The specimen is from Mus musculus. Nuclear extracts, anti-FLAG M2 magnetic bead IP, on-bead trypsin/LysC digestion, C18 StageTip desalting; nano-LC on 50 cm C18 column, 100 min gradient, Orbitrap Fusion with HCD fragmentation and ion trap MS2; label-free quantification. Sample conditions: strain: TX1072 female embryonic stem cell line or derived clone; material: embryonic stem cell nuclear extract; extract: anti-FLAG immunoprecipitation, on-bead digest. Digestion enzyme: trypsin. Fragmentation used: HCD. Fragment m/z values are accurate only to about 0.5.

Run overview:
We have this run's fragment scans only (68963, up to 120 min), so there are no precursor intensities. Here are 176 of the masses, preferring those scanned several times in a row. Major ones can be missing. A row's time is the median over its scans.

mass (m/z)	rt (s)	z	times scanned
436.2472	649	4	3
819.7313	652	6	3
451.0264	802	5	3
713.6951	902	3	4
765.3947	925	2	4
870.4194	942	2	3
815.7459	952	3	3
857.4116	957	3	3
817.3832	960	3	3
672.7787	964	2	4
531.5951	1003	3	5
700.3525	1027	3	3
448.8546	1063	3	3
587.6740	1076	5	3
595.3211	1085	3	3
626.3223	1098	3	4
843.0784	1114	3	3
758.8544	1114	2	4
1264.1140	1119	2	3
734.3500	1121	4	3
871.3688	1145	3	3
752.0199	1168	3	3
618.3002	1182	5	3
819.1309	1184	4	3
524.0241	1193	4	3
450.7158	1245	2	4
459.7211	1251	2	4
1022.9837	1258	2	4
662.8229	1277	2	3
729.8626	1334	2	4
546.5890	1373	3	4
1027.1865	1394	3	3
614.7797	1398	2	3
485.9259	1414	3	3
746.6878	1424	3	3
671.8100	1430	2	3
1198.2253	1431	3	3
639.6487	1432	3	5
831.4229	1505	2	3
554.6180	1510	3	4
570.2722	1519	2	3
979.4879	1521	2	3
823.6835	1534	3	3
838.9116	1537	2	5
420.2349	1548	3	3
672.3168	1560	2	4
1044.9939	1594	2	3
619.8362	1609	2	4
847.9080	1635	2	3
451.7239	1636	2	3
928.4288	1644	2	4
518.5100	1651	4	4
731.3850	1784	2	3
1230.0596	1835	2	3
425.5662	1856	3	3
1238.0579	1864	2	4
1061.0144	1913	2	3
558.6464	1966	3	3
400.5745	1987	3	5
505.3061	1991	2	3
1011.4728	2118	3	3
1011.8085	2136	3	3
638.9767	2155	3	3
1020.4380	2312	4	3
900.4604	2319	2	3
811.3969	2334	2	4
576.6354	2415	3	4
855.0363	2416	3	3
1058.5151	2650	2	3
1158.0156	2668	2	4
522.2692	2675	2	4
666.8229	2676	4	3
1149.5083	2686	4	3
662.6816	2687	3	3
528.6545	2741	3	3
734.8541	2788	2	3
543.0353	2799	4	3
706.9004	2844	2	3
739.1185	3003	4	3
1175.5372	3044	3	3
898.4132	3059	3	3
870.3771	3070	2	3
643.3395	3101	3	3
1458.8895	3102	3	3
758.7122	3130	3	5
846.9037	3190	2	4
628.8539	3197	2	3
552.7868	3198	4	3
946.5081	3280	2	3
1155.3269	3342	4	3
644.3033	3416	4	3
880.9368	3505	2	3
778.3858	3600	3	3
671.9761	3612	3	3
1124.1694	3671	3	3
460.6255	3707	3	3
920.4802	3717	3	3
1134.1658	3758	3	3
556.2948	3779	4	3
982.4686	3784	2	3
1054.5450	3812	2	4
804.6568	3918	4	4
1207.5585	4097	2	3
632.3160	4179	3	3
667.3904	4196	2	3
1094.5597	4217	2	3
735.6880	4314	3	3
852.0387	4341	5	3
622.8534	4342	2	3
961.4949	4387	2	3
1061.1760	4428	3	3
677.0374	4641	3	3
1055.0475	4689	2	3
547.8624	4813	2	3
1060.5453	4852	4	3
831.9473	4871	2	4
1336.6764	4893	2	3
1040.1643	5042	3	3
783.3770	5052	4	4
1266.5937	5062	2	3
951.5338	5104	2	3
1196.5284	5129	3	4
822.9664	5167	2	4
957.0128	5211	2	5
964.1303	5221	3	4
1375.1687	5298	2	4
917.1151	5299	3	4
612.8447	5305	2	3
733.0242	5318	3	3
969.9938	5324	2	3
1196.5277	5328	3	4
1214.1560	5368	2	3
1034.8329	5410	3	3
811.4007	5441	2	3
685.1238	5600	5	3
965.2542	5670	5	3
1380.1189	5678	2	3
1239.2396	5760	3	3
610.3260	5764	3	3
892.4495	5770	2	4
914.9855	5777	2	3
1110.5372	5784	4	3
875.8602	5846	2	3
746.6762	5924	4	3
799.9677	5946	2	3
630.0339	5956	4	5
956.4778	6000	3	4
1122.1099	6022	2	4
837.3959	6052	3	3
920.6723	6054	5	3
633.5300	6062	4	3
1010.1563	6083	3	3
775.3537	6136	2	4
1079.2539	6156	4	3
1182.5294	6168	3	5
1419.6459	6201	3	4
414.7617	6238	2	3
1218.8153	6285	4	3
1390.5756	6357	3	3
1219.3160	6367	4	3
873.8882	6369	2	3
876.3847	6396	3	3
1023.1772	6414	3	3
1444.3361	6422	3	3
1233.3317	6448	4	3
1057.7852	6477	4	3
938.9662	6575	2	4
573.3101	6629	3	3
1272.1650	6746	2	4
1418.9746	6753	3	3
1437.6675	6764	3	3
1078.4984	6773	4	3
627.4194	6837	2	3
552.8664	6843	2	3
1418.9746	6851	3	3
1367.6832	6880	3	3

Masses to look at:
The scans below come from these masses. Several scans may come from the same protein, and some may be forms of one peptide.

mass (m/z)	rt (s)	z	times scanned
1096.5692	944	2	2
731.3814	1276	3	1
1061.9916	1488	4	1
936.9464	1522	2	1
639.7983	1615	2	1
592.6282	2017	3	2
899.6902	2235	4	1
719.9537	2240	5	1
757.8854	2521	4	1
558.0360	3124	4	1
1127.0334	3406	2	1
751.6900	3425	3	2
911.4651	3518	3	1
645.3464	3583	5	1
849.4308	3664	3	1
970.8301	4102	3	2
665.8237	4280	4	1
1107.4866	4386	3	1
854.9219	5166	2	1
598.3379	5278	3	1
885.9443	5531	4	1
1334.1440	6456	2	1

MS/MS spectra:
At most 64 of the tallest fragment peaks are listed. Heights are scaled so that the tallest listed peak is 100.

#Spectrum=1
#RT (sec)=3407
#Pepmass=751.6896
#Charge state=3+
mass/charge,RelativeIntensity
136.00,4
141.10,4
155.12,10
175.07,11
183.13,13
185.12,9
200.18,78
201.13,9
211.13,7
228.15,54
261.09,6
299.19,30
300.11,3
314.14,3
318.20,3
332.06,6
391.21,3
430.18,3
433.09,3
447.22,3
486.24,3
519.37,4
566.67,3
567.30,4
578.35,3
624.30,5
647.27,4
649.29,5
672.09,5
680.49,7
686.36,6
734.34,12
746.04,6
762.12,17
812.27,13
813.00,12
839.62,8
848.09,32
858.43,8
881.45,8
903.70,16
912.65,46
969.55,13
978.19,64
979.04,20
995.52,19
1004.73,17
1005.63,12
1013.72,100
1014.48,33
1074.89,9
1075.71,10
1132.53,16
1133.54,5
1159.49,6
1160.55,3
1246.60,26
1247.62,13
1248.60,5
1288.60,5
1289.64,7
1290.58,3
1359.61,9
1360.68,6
Peak assignments:
| m/z | ion |
|---|---|
| 136.00 | immonium Y |
| 175.07 | y(1) |
| 200.18 | a(2) |
| 211.13 | b(2)-NH3 |
| 228.15 | b(2) |
| 299.19 | b(3) |
| 391.21 | y(3) |
| 430.18 | b(4) |
| 519.37 | y(4) |
| 566.67 | y(9) 2+ |
| 647.27 | y(5) |
| 680.49 | y(11) 2+ |
| 734.34 | y(6) |
| 762.12 | y(12) 2+ |
| 812.27 | y(13) 2+ |
| 848.09 | y(14) 2+ |
| 881.45 | y(7) |
| 912.65 | y(15) 2+ |
| 978.19 | y(16) 2+ |
| 995.52 | y(8) |
| 1013.72 | y(17) 2+ |
| 1132.53 | y(9) |
| 1133.54 | y(9) isotope |
| 1246.60 | y(10) |
| 1247.62 | y(10) isotope |
| 1359.61 | y(11) |
| 1360.68 | y(11) isotope |
Best hit: NLAMEATYINHNFSQQCLR
Probability correct: 0.99
Source protein: Eukaryotic translation initiation factor 3 subunit D (Eif3d, O70194)

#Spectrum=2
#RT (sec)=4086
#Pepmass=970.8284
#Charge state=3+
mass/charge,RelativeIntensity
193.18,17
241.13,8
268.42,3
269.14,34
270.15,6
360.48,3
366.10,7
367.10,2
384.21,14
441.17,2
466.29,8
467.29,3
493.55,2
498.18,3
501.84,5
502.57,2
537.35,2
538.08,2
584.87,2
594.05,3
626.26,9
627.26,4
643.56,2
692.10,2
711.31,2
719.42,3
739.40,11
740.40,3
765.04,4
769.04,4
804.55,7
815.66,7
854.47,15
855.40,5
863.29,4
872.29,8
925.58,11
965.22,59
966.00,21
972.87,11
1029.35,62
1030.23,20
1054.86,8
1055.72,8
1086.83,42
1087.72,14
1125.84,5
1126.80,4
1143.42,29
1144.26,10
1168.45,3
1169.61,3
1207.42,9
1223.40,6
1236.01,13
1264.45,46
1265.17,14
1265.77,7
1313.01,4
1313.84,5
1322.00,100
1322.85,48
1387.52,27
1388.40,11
Peak assignments:
| m/z | ion |
|---|---|
| 241.13 | a(2) |
| 269.14 | b(2) |
| 360.48 | y(6) 2+ |
| 366.10 | b(3)-H2O |
| 367.10 | b(3)-H2O isotope |
| 384.21 | b(3) |
| 441.17 | b(4) |
| 466.29 | y(4) |
| 467.29 | y(4) isotope |
| 498.18 | b(5) |
| 501.84 | y(8) 2+ |
| 537.35 | y(9) 2+ |
| 594.05 | y(10) 2+ |
| 626.26 | b(6) |
| 627.26 | b(6) isotope |
| 643.56 | y(11) 2+ |
| 692.10 | b(13) 2+ |
| 719.42 | y(6) |
| 739.40 | b(7) |
| 740.40 | b(7) isotope |
| 765.04 | y(14) 2+ |
| 769.04 | b(15)-H2O 2+ |
| 815.66 | y(15) 2+ |
| 872.29 | y(16) 2+ |
| 925.58 | y(26) 3+ |
| 965.22 | precursor-H2O 3+ |
| 1029.35 | y(19) 2+ |
| 1086.83 | y(20) 2+ |
| 1143.42 | y(21) 2+ |
| 1168.45 | b(11) |
| 1169.61 | b(11) isotope |
| 1207.42 | y(22) 2+ |
| 1223.40 | b(23) 2+ |
| 1236.01 | y(23) 2+ |
| 1264.45 | y(24) 2+ |
| 1322.00 | y(25) 2+ |
| 1387.52 | y(26) 2+ |
Best hit: HMDGGQIDGQEITATAVLAPWPRPPPR
Probability correct: 0.99
Source protein: RNA-binding protein with serine-rich domain 1 (Rnps1, Q99M28)

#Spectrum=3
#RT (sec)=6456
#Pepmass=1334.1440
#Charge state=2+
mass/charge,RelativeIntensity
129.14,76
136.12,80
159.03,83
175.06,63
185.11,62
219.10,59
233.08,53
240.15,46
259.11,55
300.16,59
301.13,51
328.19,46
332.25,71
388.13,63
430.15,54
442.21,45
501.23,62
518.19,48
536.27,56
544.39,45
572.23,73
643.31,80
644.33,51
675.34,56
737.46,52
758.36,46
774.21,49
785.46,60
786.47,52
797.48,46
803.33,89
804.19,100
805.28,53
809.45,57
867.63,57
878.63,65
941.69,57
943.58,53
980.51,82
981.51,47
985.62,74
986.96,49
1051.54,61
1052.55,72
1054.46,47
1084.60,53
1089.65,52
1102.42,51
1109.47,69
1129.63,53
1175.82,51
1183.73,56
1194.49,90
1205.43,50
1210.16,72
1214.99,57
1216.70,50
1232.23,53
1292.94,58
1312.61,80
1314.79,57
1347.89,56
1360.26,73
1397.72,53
Peak assignments: no assignments
Best hit: unknown

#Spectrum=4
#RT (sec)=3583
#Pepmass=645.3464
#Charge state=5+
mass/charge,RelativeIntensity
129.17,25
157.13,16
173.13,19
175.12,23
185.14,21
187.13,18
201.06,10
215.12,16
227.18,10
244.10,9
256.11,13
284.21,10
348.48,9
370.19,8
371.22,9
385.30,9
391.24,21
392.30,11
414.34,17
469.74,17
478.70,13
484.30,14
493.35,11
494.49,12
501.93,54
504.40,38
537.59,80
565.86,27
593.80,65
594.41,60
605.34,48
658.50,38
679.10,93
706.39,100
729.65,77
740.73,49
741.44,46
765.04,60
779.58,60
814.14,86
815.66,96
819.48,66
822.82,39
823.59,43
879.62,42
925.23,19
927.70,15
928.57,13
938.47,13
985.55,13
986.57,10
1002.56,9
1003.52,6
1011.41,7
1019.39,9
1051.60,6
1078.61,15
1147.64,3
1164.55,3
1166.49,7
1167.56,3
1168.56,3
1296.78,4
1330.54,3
Against scan 2, the neutral mass is about 312.23 Da heavier. The peaks in common include scan 2's y(8) 2+, y(9) 2+, y(10) 2+, y(14) 2+ and y(15) 2+. Moved by the same mass: scan 2's b(6) to 938.47 (b(9) here), b(7) to 1051.60 (b(10) here).
Peak assignments:
| m/z | ion |
|---|---|
| 175.12 | y(1) |
| 185.14 | b(2) |
| 469.74 | b(9) 2+ |
| 501.93 | y(8) 2+ |
| 537.59 | y(9) 2+ |
| 565.86 | b(16) 3+ |
| 593.80 | y(10) 2+ |
| 679.10 | y(12) 2+ |
| 729.65 | y(13) 2+ |
| 740.73 | b(14) 2+ |
| 765.04 | y(14) 2+ |
| 815.66 | y(15) 2+ |
| 925.23 | b(18)-H2O 2+ or y(26) 3+ |
| 927.70 | y(17)-H2O 2+ |
| 938.47 | b(9) |
| 985.55 | y(8)-NH3 |
| 986.57 | y(8)-NH3 isotope |
| 1002.56 | y(8) |
| 1003.52 | y(8) isotope |
| 1019.39 | b(20) 2+ |
| 1051.60 | b(10) |
| 1166.49 | b(11) |
| 1167.56 | b(11) isotope |
Best hit: ALKHMDGGQIDGQEITATAVLAPWPRPPPR
Probability correct: 0.90
Source protein: RNA-binding protein with serine-rich domain 1 (Rnps1, Q99M28)

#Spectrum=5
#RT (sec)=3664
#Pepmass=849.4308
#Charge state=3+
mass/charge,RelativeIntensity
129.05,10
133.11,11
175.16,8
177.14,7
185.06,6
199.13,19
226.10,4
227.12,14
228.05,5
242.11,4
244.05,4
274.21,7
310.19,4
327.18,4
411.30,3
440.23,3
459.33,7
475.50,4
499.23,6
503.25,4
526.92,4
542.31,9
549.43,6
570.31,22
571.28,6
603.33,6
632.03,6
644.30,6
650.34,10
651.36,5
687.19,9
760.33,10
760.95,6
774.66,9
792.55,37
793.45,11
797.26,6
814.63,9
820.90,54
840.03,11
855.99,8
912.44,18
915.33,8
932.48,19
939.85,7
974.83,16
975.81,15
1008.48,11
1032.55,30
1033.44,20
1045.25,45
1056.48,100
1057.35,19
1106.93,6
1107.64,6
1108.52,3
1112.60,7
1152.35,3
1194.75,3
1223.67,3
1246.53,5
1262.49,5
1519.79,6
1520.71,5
Peak assignments: no assignments
Best hit: no confident match

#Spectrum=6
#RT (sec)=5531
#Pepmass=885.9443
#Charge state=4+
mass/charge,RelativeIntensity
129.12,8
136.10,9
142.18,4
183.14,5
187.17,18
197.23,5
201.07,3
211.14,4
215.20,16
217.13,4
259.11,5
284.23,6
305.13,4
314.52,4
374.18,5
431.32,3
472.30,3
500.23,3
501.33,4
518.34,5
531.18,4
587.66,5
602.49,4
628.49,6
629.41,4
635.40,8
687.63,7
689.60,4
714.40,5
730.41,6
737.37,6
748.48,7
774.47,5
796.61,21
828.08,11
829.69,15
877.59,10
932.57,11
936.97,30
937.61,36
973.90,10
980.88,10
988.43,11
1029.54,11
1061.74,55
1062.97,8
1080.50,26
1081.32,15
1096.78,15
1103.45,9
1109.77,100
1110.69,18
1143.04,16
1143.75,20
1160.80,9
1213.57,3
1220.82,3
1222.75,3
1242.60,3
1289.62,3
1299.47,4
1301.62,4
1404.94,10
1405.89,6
Peak assignments:
| m/z | ion |
|---|---|
| 136.10 | immonium Y |
| 187.17 | a(2) |
| 197.23 | b(2)-H2O |
| 215.20 | b(2) |
| 284.23 | b(3)-H2O |
| 431.32 | y(8) 2+ |
| 635.40 | y(6) |
| 687.63 | y(13) 2+ |
| 714.40 | b(7)-H2O |
| 730.41 | y(7)-H2O |
| 748.48 | y(7) |
| 829.69 | b(8) |
| 932.57 | y(9) |
| 936.97 | y(25) 3+ |
| 988.43 | y(18) 2+ |
| 1029.54 | a(10) |
| 1080.50 | y(29) 3+ |
| 1096.78 | y(20) 2+ |
| 1103.45 | y(30)-H2O 3+ |
| 1143.04 | y(31) 3+ |
| 1160.80 | y(21) 2+ |
| 1220.82 | b(11) |
| 1404.94 | y(25) 2+ |
Best hit: ITSGPFEPDLYKSEMEVQDAELKALLQSSASR isolated at M+1
Probability correct: 0.35
Other possibilities: ITSGPFEPDLYKSEMEVQ[+0.9840]DAELKALLQSSASR - 0.05
Source protein: Proliferation-associated protein 2G4 (Pa2g4, P50580), if the peptide is right

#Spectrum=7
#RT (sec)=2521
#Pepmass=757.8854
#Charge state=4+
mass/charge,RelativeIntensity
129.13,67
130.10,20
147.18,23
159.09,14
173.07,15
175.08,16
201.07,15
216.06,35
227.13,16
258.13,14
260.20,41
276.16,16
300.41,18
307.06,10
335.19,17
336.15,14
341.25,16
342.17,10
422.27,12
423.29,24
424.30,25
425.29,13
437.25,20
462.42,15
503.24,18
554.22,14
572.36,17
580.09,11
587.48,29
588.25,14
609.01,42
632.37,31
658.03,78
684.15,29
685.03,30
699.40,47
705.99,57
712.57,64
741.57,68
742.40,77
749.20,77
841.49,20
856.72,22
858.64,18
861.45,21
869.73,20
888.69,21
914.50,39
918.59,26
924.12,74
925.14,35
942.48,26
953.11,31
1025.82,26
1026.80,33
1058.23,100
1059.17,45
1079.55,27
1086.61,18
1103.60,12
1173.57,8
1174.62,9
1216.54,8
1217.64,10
Peak assignments: no assignments
Best hit: unknown

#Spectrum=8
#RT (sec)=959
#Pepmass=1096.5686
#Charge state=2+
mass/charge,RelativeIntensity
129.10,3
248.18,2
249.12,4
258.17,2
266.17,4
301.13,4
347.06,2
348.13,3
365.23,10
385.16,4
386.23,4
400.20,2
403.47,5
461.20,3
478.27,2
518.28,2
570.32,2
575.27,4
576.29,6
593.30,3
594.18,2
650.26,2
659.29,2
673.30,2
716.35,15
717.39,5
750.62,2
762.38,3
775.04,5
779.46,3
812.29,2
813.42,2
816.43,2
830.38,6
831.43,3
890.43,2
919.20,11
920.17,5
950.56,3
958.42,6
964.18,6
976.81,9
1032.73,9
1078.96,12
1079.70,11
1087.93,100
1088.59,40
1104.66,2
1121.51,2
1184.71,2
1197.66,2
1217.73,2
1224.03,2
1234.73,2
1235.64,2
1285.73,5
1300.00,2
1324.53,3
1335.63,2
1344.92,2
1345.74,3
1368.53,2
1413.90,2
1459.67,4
Peak assignments:
| m/z | ion |
|---|---|
| 129.10 | y(1)-H2O |
| 248.18 | b(2)-H2O |
| 249.12 | b(2)-NH3 |
| 266.17 | b(2) |
| 348.13 | b(3)-NH3 |
| 365.23 | b(3) |
| 385.16 | y(3)-H2O |
| 461.20 | b(4)-NH3 |
| 478.27 | b(4) |
| 518.28 | y(4) |
| 575.27 | b(5)-H2O |
| 576.29 | b(5)-NH3 |
| 593.30 | b(5) |
| 594.18 | b(5) isotope |
| 716.35 | y(6) |
| 717.39 | y(6) isotope |
| 762.38 | b(7)-NH3 |
| 779.46 | b(7) |
| 813.42 | y(7)-NH3 |
| 830.38 | y(7) |
| 831.43 | y(7) isotope |
| 890.43 | b(8)-NH3 |
| 958.42 | y(8) |
| 964.18 | y(17) 2+ |
| 1032.73 | y(18) 2+ |
| 1087.93 | precursor-H2O 2+ |
| 1104.66 | b(10)-NH3 |
| 1184.71 | y(10) |
| 1217.73 | b(11)-NH3 |
| 1234.73 | b(11) |
| 1235.64 | b(11) isotope |
| 1285.73 | y(11) |
| 1345.74 | b(12)-NH3 |
| 1413.90 | y(12) |
Best hit: QHVIDGEKTIIQNPTDQQK
Probability correct: 0.99
Source protein: Proliferation-associated protein 2G4 (Pa2g4, P50580)

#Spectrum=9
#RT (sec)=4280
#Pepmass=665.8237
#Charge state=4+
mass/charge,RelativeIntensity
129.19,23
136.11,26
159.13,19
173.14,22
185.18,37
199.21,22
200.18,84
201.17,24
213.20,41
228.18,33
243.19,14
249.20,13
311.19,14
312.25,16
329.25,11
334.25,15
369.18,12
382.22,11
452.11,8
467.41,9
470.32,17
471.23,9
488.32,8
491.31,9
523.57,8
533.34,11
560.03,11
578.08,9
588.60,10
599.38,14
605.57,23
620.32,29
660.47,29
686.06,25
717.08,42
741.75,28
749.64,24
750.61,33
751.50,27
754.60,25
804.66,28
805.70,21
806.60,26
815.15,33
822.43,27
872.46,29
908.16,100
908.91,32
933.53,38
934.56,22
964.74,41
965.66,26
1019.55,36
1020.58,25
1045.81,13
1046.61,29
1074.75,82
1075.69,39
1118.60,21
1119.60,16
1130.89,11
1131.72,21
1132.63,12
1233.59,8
Peak assignments:
| m/z | ion |
|---|---|
| 136.11 | immonium Y |
| 159.13 | immonium W |
| 200.18 | a(2) |
| 228.18 | b(2) |
| 311.19 | b(3)-H2O |
| 312.25 | b(3)-NH3 |
| 329.25 | b(3) |
| 382.22 | b(4)-H2O |
| 491.31 | y(4) |
| 620.32 | y(5)-H2O |
| 686.06 | y(11) 2+ |
| 717.08 | y(17) 3+ |
| 750.61 | y(12) 2+ |
| 754.60 | y(18) 3+ |
| 815.15 | y(13) 2+ |
| 872.46 | y(7)-H2O |
| 908.16 | y(14) 2+ |
| 964.74 | y(15) 2+ |
| 1019.55 | y(8) |
| 1020.58 | y(8) isotope |
| 1074.75 | y(17) 2+ |
| 1130.89 | y(18) 2+ |
| 1233.59 | y(10) |
Best hit: NLTAIGYIWEEHTIEDHFQTSR
Probability correct: 0.99
Source protein: Novel KRAB box and zinc finger, C2H2 type domain containing protein (Gm14295, A2BG91)

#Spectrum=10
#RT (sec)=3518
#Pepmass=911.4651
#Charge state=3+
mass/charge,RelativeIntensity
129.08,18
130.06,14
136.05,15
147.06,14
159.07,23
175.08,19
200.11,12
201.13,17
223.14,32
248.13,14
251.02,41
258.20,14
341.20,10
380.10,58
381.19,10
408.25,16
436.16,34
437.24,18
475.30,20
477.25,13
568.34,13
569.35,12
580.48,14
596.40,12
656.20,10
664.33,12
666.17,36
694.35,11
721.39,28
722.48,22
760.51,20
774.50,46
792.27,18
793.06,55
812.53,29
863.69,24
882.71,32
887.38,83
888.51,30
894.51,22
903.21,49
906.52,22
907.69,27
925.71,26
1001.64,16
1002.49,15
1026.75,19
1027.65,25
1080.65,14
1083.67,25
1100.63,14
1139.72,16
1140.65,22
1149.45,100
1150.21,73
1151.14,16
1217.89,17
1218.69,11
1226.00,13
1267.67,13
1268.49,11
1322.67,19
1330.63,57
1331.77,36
Peak assignments: no assignments
Best hit: unidentified

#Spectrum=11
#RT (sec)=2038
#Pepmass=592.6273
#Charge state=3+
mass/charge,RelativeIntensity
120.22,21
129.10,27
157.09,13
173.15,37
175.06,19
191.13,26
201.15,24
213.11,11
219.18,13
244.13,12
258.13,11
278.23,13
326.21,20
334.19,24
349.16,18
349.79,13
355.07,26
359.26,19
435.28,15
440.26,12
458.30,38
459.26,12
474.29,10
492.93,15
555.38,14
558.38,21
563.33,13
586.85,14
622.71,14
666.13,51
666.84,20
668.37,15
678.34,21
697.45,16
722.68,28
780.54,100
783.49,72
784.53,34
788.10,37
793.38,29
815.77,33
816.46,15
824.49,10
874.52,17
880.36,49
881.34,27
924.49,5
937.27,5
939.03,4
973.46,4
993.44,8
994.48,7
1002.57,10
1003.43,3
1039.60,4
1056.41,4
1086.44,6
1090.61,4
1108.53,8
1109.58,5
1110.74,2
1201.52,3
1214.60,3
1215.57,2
Peak assignments:
| m/z | ion |
|---|---|
| 129.10 | y(1)-H2O |
| 173.15 | b(3) 2+ |
| 258.13 | b(2) |
| 278.23 | b(5) 2+ |
| 435.28 | y(4) |
| 458.30 | b(4) |
| 459.26 | b(4) isotope |
| 555.38 | b(5) |
| 563.33 | y(5) |
| 586.85 | precursor-H2O 3+ |
| 668.37 | b(6) |
| 678.34 | y(6) |
| 783.49 | b(7) |
| 784.53 | b(7) isotope |
| 793.38 | y(7) |
| 815.77 | b(15) 2+ |
| 824.49 | y(15) 2+ |
| 880.36 | y(8) |
| 881.34 | y(8) isotope |
| 993.44 | y(9) |
| 1090.61 | y(10)-H2O |
| 1108.53 | y(10) |
| 1109.58 | y(10) isotope |
Best hit: KESLPLDLSDDQSNSK
Probability correct: 0.99
Source protein: Nuclear valosin-containing protein-like (Nvl, Q9DBY8)

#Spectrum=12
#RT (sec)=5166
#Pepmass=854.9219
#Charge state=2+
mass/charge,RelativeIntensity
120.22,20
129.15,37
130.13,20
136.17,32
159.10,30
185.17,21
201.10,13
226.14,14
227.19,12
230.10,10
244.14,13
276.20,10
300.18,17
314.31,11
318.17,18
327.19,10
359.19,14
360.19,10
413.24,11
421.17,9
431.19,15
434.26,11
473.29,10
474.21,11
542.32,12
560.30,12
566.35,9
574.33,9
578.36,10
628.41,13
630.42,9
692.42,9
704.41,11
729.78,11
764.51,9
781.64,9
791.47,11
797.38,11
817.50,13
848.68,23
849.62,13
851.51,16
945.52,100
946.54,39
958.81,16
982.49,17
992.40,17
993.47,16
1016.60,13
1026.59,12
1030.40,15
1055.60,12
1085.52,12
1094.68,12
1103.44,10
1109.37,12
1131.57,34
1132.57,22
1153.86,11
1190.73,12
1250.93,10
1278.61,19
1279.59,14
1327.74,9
Peak assignments:
| m/z | ion |
|---|---|
| 120.22 | immonium F |
| 159.10 | immonium W |
| 244.14 | y(2)-H2O |
| 300.18 | b(3)-H2O |
| 318.17 | b(3) |
| 359.19 | y(3) |
| 413.24 | b(4)-H2O |
| 431.19 | b(4) |
| 473.29 | y(9) 2+ |
| 542.32 | y(5)-NH3 |
| 560.30 | b(5)-H2O |
| 566.35 | y(10) 2+ |
| 578.36 | b(5) |
| 630.42 | y(6) |
| 764.51 | b(6) |
| 945.52 | y(9) |
| 946.54 | y(9) isotope |
| 1131.57 | y(10) |
| 1132.57 | y(10) isotope |
| 1278.61 | y(11) |
| 1279.59 | y(11) isotope |
Best hit: STELFWPSMASLPSR
Probability correct: 0.99
Source protein: Angiomotin-like protein 1 (Amotl1, Q9D4H4)

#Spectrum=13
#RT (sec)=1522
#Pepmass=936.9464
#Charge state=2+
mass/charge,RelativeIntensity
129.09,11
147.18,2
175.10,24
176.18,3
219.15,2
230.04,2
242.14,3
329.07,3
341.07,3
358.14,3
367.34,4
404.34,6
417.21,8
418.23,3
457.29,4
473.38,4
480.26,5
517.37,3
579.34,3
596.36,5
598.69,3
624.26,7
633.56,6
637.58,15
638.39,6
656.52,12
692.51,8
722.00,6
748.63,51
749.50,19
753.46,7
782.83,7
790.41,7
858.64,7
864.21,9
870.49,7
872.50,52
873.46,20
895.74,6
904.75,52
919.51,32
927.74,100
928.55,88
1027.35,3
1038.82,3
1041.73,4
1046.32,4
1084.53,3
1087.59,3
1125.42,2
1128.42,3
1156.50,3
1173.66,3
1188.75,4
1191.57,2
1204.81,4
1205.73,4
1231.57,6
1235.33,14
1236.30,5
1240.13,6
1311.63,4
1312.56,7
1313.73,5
Peak assignments:
| m/z | ion |
|---|---|
| 175.10 | y(1) |
| 242.14 | b(3)-H2O |
| 417.21 | y(3) |
| 418.23 | y(3) isotope |
| 624.26 | b(7) |
| 722.00 | y(13) 2+ |
| 927.74 | precursor-H2O 2+ |
| 1173.66 | y(10)-H2O |
| 1191.57 | y(10) |
| 1231.57 | y(11)-NH3 |
Best hit: MGAGLGHGMDRVGSEIER isolated at M+1
Probability correct: 0.75
Source protein: Heterogeneous nuclear ribonucleoprotein M (Hnrnpm, Q9D0E1), if the peptide is right

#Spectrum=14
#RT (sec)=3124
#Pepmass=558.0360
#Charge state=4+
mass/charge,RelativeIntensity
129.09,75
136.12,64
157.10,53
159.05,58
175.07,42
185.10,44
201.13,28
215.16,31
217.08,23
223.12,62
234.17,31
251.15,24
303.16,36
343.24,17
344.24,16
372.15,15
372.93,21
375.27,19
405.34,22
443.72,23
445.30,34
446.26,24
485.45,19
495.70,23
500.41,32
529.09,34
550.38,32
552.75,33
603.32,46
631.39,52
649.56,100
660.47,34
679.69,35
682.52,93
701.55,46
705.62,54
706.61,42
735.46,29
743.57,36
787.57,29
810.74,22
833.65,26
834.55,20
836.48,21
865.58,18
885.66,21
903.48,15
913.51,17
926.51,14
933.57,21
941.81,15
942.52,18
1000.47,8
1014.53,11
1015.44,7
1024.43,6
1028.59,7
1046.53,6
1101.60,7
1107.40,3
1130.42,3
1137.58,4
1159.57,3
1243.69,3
Peak assignments:
| m/z | ion |
|---|---|
| 157.10 | y(1)-H2O |
| 175.07 | y(1) |
| 343.24 | y(3) |
| 500.41 | b(5) |
| 679.69 | b(13) 2+ |
| 743.57 | y(7) |
| 865.58 | y(16) 2+ |
| 1159.57 | b(11) |
Best hit: MLVVGSELQSDAQQLSAEAPR
Probability correct: 0.55
Source protein: Thymidylate synthase (Tyms, P07607), if the peptide is right

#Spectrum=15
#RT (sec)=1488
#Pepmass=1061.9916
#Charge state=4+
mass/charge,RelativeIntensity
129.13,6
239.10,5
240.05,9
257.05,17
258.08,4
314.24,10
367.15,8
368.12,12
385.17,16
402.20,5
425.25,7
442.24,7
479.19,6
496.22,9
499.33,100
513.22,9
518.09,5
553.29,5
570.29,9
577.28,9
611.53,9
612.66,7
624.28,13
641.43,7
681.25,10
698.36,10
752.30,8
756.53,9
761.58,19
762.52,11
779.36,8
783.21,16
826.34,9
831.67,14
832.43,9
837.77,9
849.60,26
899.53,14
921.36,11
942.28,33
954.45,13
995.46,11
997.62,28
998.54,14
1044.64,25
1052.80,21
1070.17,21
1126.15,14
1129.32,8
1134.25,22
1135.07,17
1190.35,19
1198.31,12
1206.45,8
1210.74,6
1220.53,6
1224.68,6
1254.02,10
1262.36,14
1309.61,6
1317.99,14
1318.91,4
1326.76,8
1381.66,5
Peak assignments:
| m/z | ion |
|---|---|
| 129.13 | y(1)-H2O |
| 314.24 | b(3) |
| 425.25 | b(4)-NH3 |
| 442.24 | b(4) |
| 570.29 | b(5) |
| 577.28 | y(6) |
| 681.25 | b(6)-NH3 |
| 698.36 | b(6) |
| 756.53 | y(21) 3+ |
| 779.36 | y(8) |
| 826.34 | b(7) |
| 849.60 | y(16) 2+ |
| 942.28 | y(9) or y(18) 2+ |
| 954.45 | b(8) |
| 1070.17 | y(20) 2+ |
| 1134.25 | y(21) 2+ |
| 1198.31 | y(22) 2+ |
| 1206.45 | y(11) |
| 1262.36 | y(23) 2+ |
Best hit: GQQQQQQQQQQQQQQQQQQGQGPLSHTYYMAGGTSQK
Probability correct: 0.90
Source protein: Angiomotin-like protein 1 (Amotl1, Q9D4H4)

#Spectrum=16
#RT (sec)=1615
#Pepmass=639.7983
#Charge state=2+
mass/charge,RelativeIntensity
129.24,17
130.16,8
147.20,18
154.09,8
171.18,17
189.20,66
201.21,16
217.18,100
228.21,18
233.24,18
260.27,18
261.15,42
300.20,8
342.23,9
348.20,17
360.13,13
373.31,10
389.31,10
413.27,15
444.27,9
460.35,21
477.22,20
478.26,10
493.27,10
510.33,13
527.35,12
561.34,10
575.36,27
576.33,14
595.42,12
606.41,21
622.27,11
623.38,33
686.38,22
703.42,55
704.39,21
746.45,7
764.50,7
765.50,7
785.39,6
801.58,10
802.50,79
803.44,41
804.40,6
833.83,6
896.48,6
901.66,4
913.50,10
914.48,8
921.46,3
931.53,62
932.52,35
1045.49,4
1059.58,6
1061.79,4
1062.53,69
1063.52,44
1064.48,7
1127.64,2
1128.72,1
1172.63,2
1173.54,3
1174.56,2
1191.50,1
Peak assignments:
| m/z | ion |
|---|---|
| 129.24 | y(1)-H2O |
| 147.20 | y(1) |
| 189.20 | a(2) |
| 217.18 | b(2) |
| 260.27 | y(2) |
| 348.20 | b(3) |
| 389.31 | y(3) |
| 460.35 | y(4) |
| 477.22 | b(4) |
| 575.36 | y(5) |
| 576.33 | b(5) |
| 686.38 | b(6)-H2O or y(6)-NH3 |
| 703.42 | y(6) |
| 704.39 | b(6) |
| 785.39 | y(7)-NH3 |
| 802.50 | y(7) |
| 803.44 | y(7) isotope |
| 913.50 | y(8)-H2O |
| 931.53 | y(8) |
| 932.52 | y(8) isotope |
| 1045.49 | y(9)-NH3 |
| 1062.53 | y(9) |
| 1063.52 | y(9) isotope |
| 1173.54 | y(10)-H2O |
Best hit: SEMEVQDAELK
Probability correct: 0.99
Source protein: Proliferation-associated protein 2G4 (Pa2g4, P50580)

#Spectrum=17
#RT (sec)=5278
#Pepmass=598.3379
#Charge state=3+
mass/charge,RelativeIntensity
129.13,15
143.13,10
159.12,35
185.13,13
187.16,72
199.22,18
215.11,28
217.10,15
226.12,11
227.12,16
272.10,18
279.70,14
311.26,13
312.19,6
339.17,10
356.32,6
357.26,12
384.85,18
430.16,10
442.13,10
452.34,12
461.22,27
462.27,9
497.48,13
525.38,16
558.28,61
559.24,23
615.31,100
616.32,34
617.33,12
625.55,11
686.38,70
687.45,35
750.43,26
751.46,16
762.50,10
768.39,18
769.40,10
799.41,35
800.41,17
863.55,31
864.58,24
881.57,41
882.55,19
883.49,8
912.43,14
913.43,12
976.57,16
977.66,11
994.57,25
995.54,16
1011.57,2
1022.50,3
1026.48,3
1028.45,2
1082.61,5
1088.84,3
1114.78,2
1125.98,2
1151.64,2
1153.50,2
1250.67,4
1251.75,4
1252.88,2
Peak assignments:
| m/z | ion |
|---|---|
| 129.13 | y(1)-H2O |
| 187.16 | a(2) |
| 215.11 | b(2) |
| 272.10 | b(3) |
| 279.70 | y(6) 2+ |
| 356.32 | b(8) 2+ |
| 357.26 | a(4) |
| 384.85 | b(9) 2+ |
| 442.13 | b(5) |
| 461.22 | y(5) |
| 462.27 | y(5) isotope |
| 525.38 | b(6)-H2O |
| 558.28 | y(6) |
| 559.24 | y(6) isotope |
| 615.31 | y(7) |
| 616.32 | y(7) isotope |
| 686.38 | y(8) |
| 687.45 | y(8) isotope |
| 750.43 | b(9)-H2O |
| 751.46 | b(9)-H2O isotope |
| 768.39 | b(9) |
| 769.40 | b(9) isotope |
| 799.41 | y(9) |
| 800.41 | y(9) isotope |
| 881.57 | b(10) |
| 882.55 | b(10) isotope |
| 912.43 | y(10) |
| 976.57 | b(11)-H2O |
| 977.66 | b(11)-H2O isotope |
| 994.57 | b(11) |
| 995.54 | b(11) isotope |
| 1082.61 | y(12) |
| 1153.50 | y(13) |
| 1250.67 | y(14) |
| 1251.75 | y(14) isotope |
Best hit: TLGLGTPAGILLAGPPGCGK
Probability correct: 0.99
Source protein: Nuclear valosin-containing protein-like (Nvl, Q9DBY8)

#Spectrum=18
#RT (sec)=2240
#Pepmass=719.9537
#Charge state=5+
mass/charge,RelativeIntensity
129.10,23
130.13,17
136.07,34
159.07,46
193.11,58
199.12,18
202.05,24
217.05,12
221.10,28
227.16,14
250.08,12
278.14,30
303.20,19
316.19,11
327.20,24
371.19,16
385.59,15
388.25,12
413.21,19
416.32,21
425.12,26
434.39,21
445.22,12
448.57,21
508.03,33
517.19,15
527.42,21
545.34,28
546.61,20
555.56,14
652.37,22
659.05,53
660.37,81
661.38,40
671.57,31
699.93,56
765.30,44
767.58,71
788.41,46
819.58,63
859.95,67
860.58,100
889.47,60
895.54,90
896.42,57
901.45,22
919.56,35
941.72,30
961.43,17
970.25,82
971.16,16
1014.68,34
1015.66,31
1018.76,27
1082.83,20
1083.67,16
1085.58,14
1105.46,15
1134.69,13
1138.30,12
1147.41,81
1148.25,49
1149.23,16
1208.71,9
Peak assignments:
| m/z | ion |
|---|---|
| 129.10 | b(2) 2+ |
| 303.20 | y(2) |
| 416.32 | y(3) |
| 445.22 | y(7) 2+ |
| 448.57 | b(8) 2+ |
| 545.34 | y(4) |
| 652.37 | y(11) 2+ |
| 660.37 | y(5) |
| 661.38 | y(5) isotope |
| 788.41 | y(6) |
| 819.58 | b(15) 2+ |
| 889.47 | y(7) |
| 895.54 | b(8) |
| 896.42 | b(8) isotope |
| 901.45 | y(24) 3+ |
| 1018.76 | b(18) 2+ |
| 1082.83 | b(20) 2+ |
| 1105.46 | y(9) |
| 1138.30 | b(21)-H2O 2+ |
| 1147.41 | b(21) 2+ |
| 1208.71 | b(11) |
Best hit: KKPEIEGLPSEGDQEERLGAEPTSETQDELQR
Probability correct: 0.90
Source protein: Nuclear valosin-containing protein-like (Nvl, Q9DBY8)

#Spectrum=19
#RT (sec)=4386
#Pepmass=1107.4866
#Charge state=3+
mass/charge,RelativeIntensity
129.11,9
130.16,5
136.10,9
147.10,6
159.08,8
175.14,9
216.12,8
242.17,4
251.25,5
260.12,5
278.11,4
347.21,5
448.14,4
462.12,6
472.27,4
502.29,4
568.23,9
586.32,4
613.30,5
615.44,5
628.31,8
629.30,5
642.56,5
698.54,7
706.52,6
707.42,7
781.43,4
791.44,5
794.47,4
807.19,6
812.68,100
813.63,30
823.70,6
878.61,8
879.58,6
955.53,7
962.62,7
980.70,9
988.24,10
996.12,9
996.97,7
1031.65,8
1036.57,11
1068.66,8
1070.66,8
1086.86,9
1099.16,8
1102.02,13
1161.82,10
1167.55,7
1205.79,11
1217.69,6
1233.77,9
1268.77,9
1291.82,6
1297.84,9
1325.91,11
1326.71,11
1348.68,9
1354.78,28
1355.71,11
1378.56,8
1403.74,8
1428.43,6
Peak assignments:
| m/z | ion |
|---|---|
| 136.10 | immonium Y |
| 175.14 | y(1) |
| 251.25 | b(2) |
| 347.21 | y(3) |
| 448.14 | b(4)-H2O |
| 462.12 | y(4) |
| 613.30 | b(5) |
| 962.62 | y(16) 2+ |
| 1036.57 | y(9) |
| 1070.66 | y(18)-H2O 2+ |
| 1233.77 | b(12) |
| 1268.77 | y(21) 2+ |
| 1325.91 | y(23) 2+ |
| 1378.56 | b(13)-H2O |
Best hit: YSSQFGGGSQYAYFHEEDETSFQLVDTAR isolated at M+1
Probability correct: 0.60
Other possibilities: YSSQFGGGSQ[+0.9840]YAYFHEEDETSFQLVDTAR - 0.10
Source protein: Eukaryotic translation initiation factor 3 subunit D (Eif3d, O70194), if the peptide is right

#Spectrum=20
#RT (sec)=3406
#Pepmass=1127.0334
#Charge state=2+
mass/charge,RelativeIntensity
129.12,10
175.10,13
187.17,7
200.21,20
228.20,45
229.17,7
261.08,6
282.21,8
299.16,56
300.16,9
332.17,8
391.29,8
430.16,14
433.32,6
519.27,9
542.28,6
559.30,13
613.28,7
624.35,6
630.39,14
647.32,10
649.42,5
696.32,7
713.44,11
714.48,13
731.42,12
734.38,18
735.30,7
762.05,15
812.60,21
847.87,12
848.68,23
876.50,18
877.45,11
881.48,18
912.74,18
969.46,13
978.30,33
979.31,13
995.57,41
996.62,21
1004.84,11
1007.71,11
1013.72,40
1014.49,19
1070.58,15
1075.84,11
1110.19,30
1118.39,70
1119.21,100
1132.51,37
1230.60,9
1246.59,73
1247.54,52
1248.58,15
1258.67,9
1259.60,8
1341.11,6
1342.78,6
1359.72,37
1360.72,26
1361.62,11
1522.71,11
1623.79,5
The same neutral mass as scan 1, at another charge and at about the same time. The peaks in common include scan 1's y(10), y(11), y(12) 2+, y(13) 2+, y(14) 2+, y(15) 2+, y(16) 2+ and y(17) 2+.
Peak assignments:
| m/z | ion |
|---|---|
| 175.10 | y(1) |
| 200.21 | a(2) |
| 228.20 | b(2) |
| 282.21 | b(3)-NH3 |
| 299.16 | b(3) |
| 391.29 | y(3) |
| 430.16 | b(4) |
| 519.27 | y(4) |
| 542.28 | b(5)-NH3 |
| 559.30 | b(5) |
| 613.28 | b(6)-NH3 |
| 630.39 | b(6) |
| 647.32 | y(5) |
| 713.44 | b(7)-H2O |
| 714.48 | b(7)-NH3 |
| 731.42 | b(7) |
| 734.38 | y(6) |
| 735.30 | y(6) isotope |
| 762.05 | y(12) 2+ |
| 812.60 | y(13) 2+ |
| 847.87 | y(14) 2+ |
| 876.50 | b(8)-H2O |
| 881.48 | y(7) |
| 912.74 | y(15) 2+ |
| 978.30 | y(16) 2+ |
| 995.57 | y(8) |
| 996.62 | y(8) isotope |
| 1013.72 | y(17) 2+ |
| 1118.39 | precursor-H2O 2+ |
| 1132.51 | y(9) |
| 1230.60 | a(11) |
| 1246.59 | y(10) |
| 1247.54 | y(10) isotope |
| 1258.67 | b(11) |
| 1259.60 | b(11) isotope |
| 1342.78 | y(11)-NH3 |
| 1359.72 | y(11) |
| 1360.72 | y(11) isotope |
| 1522.71 | y(12) |
| 1623.79 | y(13) |
Best hit: NLAMEATYINHNFSQQCLR
Probability correct: 0.99
Source protein: Eukaryotic translation initiation factor 3 subunit D (Eif3d, O70194)

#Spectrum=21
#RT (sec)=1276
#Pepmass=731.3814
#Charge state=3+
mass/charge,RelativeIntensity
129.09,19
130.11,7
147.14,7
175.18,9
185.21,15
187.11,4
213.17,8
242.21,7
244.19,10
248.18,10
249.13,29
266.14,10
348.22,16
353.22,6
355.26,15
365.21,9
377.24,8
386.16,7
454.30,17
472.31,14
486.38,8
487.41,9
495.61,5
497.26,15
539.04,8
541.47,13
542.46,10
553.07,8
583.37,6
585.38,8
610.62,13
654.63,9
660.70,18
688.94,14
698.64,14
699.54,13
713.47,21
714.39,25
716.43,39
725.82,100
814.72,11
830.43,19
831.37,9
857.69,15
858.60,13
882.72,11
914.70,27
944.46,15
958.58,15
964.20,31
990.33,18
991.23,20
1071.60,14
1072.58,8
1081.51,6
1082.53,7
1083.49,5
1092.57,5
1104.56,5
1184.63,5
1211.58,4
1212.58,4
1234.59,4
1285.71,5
Same neutral mass as scan 8, in a different charge state, but 5 min later. The peaks in common include scan 8's b(3), b(11), y(6), y(7), y(8), y(10), y(11) and y(17) 2+.
Peak assignments:
| m/z | ion |
|---|---|
| 147.14 | y(1) |
| 248.18 | b(2)-H2O |
| 249.13 | b(2)-NH3 |
| 266.14 | b(2) |
| 348.22 | b(3)-NH3 |
| 365.21 | b(3) |
| 386.16 | y(3)-NH3 |
| 454.30 | b(8) 2+ |
| 472.31 | y(12) 3+ |
| 688.94 | y(18) 3+ |
| 716.43 | y(6) |
| 725.82 | precursor-H2O 3+ |
| 830.43 | y(7) |
| 831.37 | y(7) isotope |
| 914.70 | y(16) 2+ |
| 958.58 | y(8) |
| 964.20 | y(17) 2+ |
| 1071.60 | y(9) |
| 1072.58 | y(9) isotope |
| 1104.56 | b(10)-NH3 |
| 1184.63 | y(10) |
| 1234.59 | b(11) |
| 1285.71 | y(11) |
Best hit: QHVIDGEKTIIQNPTDQQK
Probability correct: 0.99
Source protein: Proliferation-associated protein 2G4 (Pa2g4, P50580)

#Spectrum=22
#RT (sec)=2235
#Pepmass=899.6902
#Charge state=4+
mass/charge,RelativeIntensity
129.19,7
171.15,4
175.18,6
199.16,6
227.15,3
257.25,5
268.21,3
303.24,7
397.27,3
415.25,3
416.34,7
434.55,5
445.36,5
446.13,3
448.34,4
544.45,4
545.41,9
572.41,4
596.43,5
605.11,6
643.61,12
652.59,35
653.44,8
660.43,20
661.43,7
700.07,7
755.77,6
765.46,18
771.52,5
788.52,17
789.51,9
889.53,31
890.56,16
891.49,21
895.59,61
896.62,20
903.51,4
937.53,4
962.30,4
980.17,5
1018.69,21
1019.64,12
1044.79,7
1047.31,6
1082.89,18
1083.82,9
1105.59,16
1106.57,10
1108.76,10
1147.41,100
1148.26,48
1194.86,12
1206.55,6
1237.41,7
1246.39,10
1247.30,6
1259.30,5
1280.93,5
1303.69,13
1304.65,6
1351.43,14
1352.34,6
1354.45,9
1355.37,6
The same neutral mass as scan 18, at another charge and at about the same time. Recurring here: that scan's y(3), y(4), y(5), y(6), y(7), y(7) 2+, y(9) and y(11) 2+.
Peak assignments:
| m/z | ion |
|---|---|
| 129.19 | b(2) 2+ |
| 175.18 | y(1) |
| 257.25 | b(2) |
| 303.24 | y(2) |
| 416.34 | y(3) |
| 445.36 | y(7) 2+ |
| 448.34 | b(8) 2+ |
| 545.41 | y(4) |
| 596.43 | b(5) |
| 652.59 | y(11) 2+ |
| 660.43 | y(5) |
| 661.43 | y(5) isotope |
| 765.46 | b(7)-NH3 or b(21) 3+ |
| 771.52 | y(6)-NH3 |
| 788.52 | y(6) |
| 789.51 | y(6) isotope |
| 889.53 | y(7) |
| 890.56 | y(7) isotope |
| 962.30 | b(17) 2+ |
| 980.17 | y(17) 2+ |
| 1018.69 | b(18) 2+ or y(8) |
| 1044.79 | y(18) 2+ |
| 1047.31 | b(19) 2+ |
| 1082.89 | b(20) 2+ |
| 1105.59 | y(9) |
| 1106.57 | y(9) isotope |
| 1108.76 | y(19) 2+ |
| 1147.41 | b(21) 2+ |
| 1194.86 | y(21) 2+ |
| 1206.55 | y(10) |
| 1246.39 | b(23) 2+ |
| 1259.30 | y(22) 2+ |
| 1303.69 | y(11) |
| 1304.65 | y(11) isotope |
| 1351.43 | y(24) 2+ |
| 1354.45 | b(25) 2+ |
Best hit: KKPEIEGLPSEGDQEERLGAEPTSETQDELQR
Probability correct: 0.99
Source protein: Nuclear valosin-containing protein-like (Nvl, Q9DBY8)

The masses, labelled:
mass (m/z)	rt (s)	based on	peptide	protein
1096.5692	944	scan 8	QHVIDGEKTIIQNPTDQQK	Pa2g4
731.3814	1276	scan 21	QHVIDGEKTIIQNPTDQQK	Pa2g4
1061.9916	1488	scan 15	GQQQQQQQQQQQQQQQQQQGQGPLSHTYYMAGGTSQK	Amotl1
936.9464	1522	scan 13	MGAGLGHGMDRVGSEIER isolated at M+1 (uncertain)	Hnrnpm, if the peptide is right
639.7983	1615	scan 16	SEMEVQDAELK	Pa2g4
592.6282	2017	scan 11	KESLPLDLSDDQSNSK	Nvl
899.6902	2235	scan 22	KKPEIEGLPSEGDQEERLGAEPTSETQDELQR	Nvl
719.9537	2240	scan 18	KKPEIEGLPSEGDQEERLGAEPTSETQDELQR	Nvl
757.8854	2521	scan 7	unlabelled	-
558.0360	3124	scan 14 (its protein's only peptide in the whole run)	MLVVGSELQSDAQQLSAEAPR (uncertain)	Tyms, if the peptide is right (rests on one peptide)
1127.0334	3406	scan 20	NLAMEATYINHNFSQQCLR	Eif3d
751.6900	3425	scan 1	NLAMEATYINHNFSQQCLR	Eif3d
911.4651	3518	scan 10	unlabelled	-
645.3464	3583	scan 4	ALKHMDGGQIDGQEITATAVLAPWPRPPPR	Rnps1
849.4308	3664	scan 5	unlabelled	-
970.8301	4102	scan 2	HMDGGQIDGQEITATAVLAPWPRPPPR	Rnps1
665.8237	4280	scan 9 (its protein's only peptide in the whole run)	NLTAIGYIWEEHTIEDHFQTSR	Novel KRAB box and zinc finger, C2H2 type domain containing protein (A2BG91) (rests on one peptide)
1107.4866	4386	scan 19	YSSQFGGGSQYAYFHEEDETSFQLVDTAR isolated at M+1 (uncertain)	Eif3d, if the peptide is right
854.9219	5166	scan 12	STELFWPSMASLPSR	Amotl1
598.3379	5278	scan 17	TLGLGTPAGILLAGPPGCGK	Nvl
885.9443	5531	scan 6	ITSGPFEPDLYKSEMEVQDAELKALLQSSASR isolated at M+1 (only a guess)	Pa2g4, if the peptide is right
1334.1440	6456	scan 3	unlabelled	-

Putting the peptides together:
- Scans 2 and 4: 2 peptides of RNA-binding protein with serine-rich domain 1 (Rnps1, Q99M28). These scans cover residues 219-248 of its 305 residues.
- Scans 8, 16 and 21: 2 peptides of Proliferation-associated protein 2G4 (Pa2g4, P50580). These scans cover residues 192-210 and 345-355 of its 394 residues. Scan 6 may belong here too.
- Scans 11, 17, 18 and 22: 3 peptides of Nuclear valosin-containing protein-like (Nvl, Q9DBY8). These scans cover residues 182-197, 498-529 and 608-627 of its 855 residues.
- Scans 12 and 15: 2 peptides of Angiomotin-like protein 1 (Amotl1, Q9D4H4). These scans cover residues 203-239 and 894-908 of its 968 residues.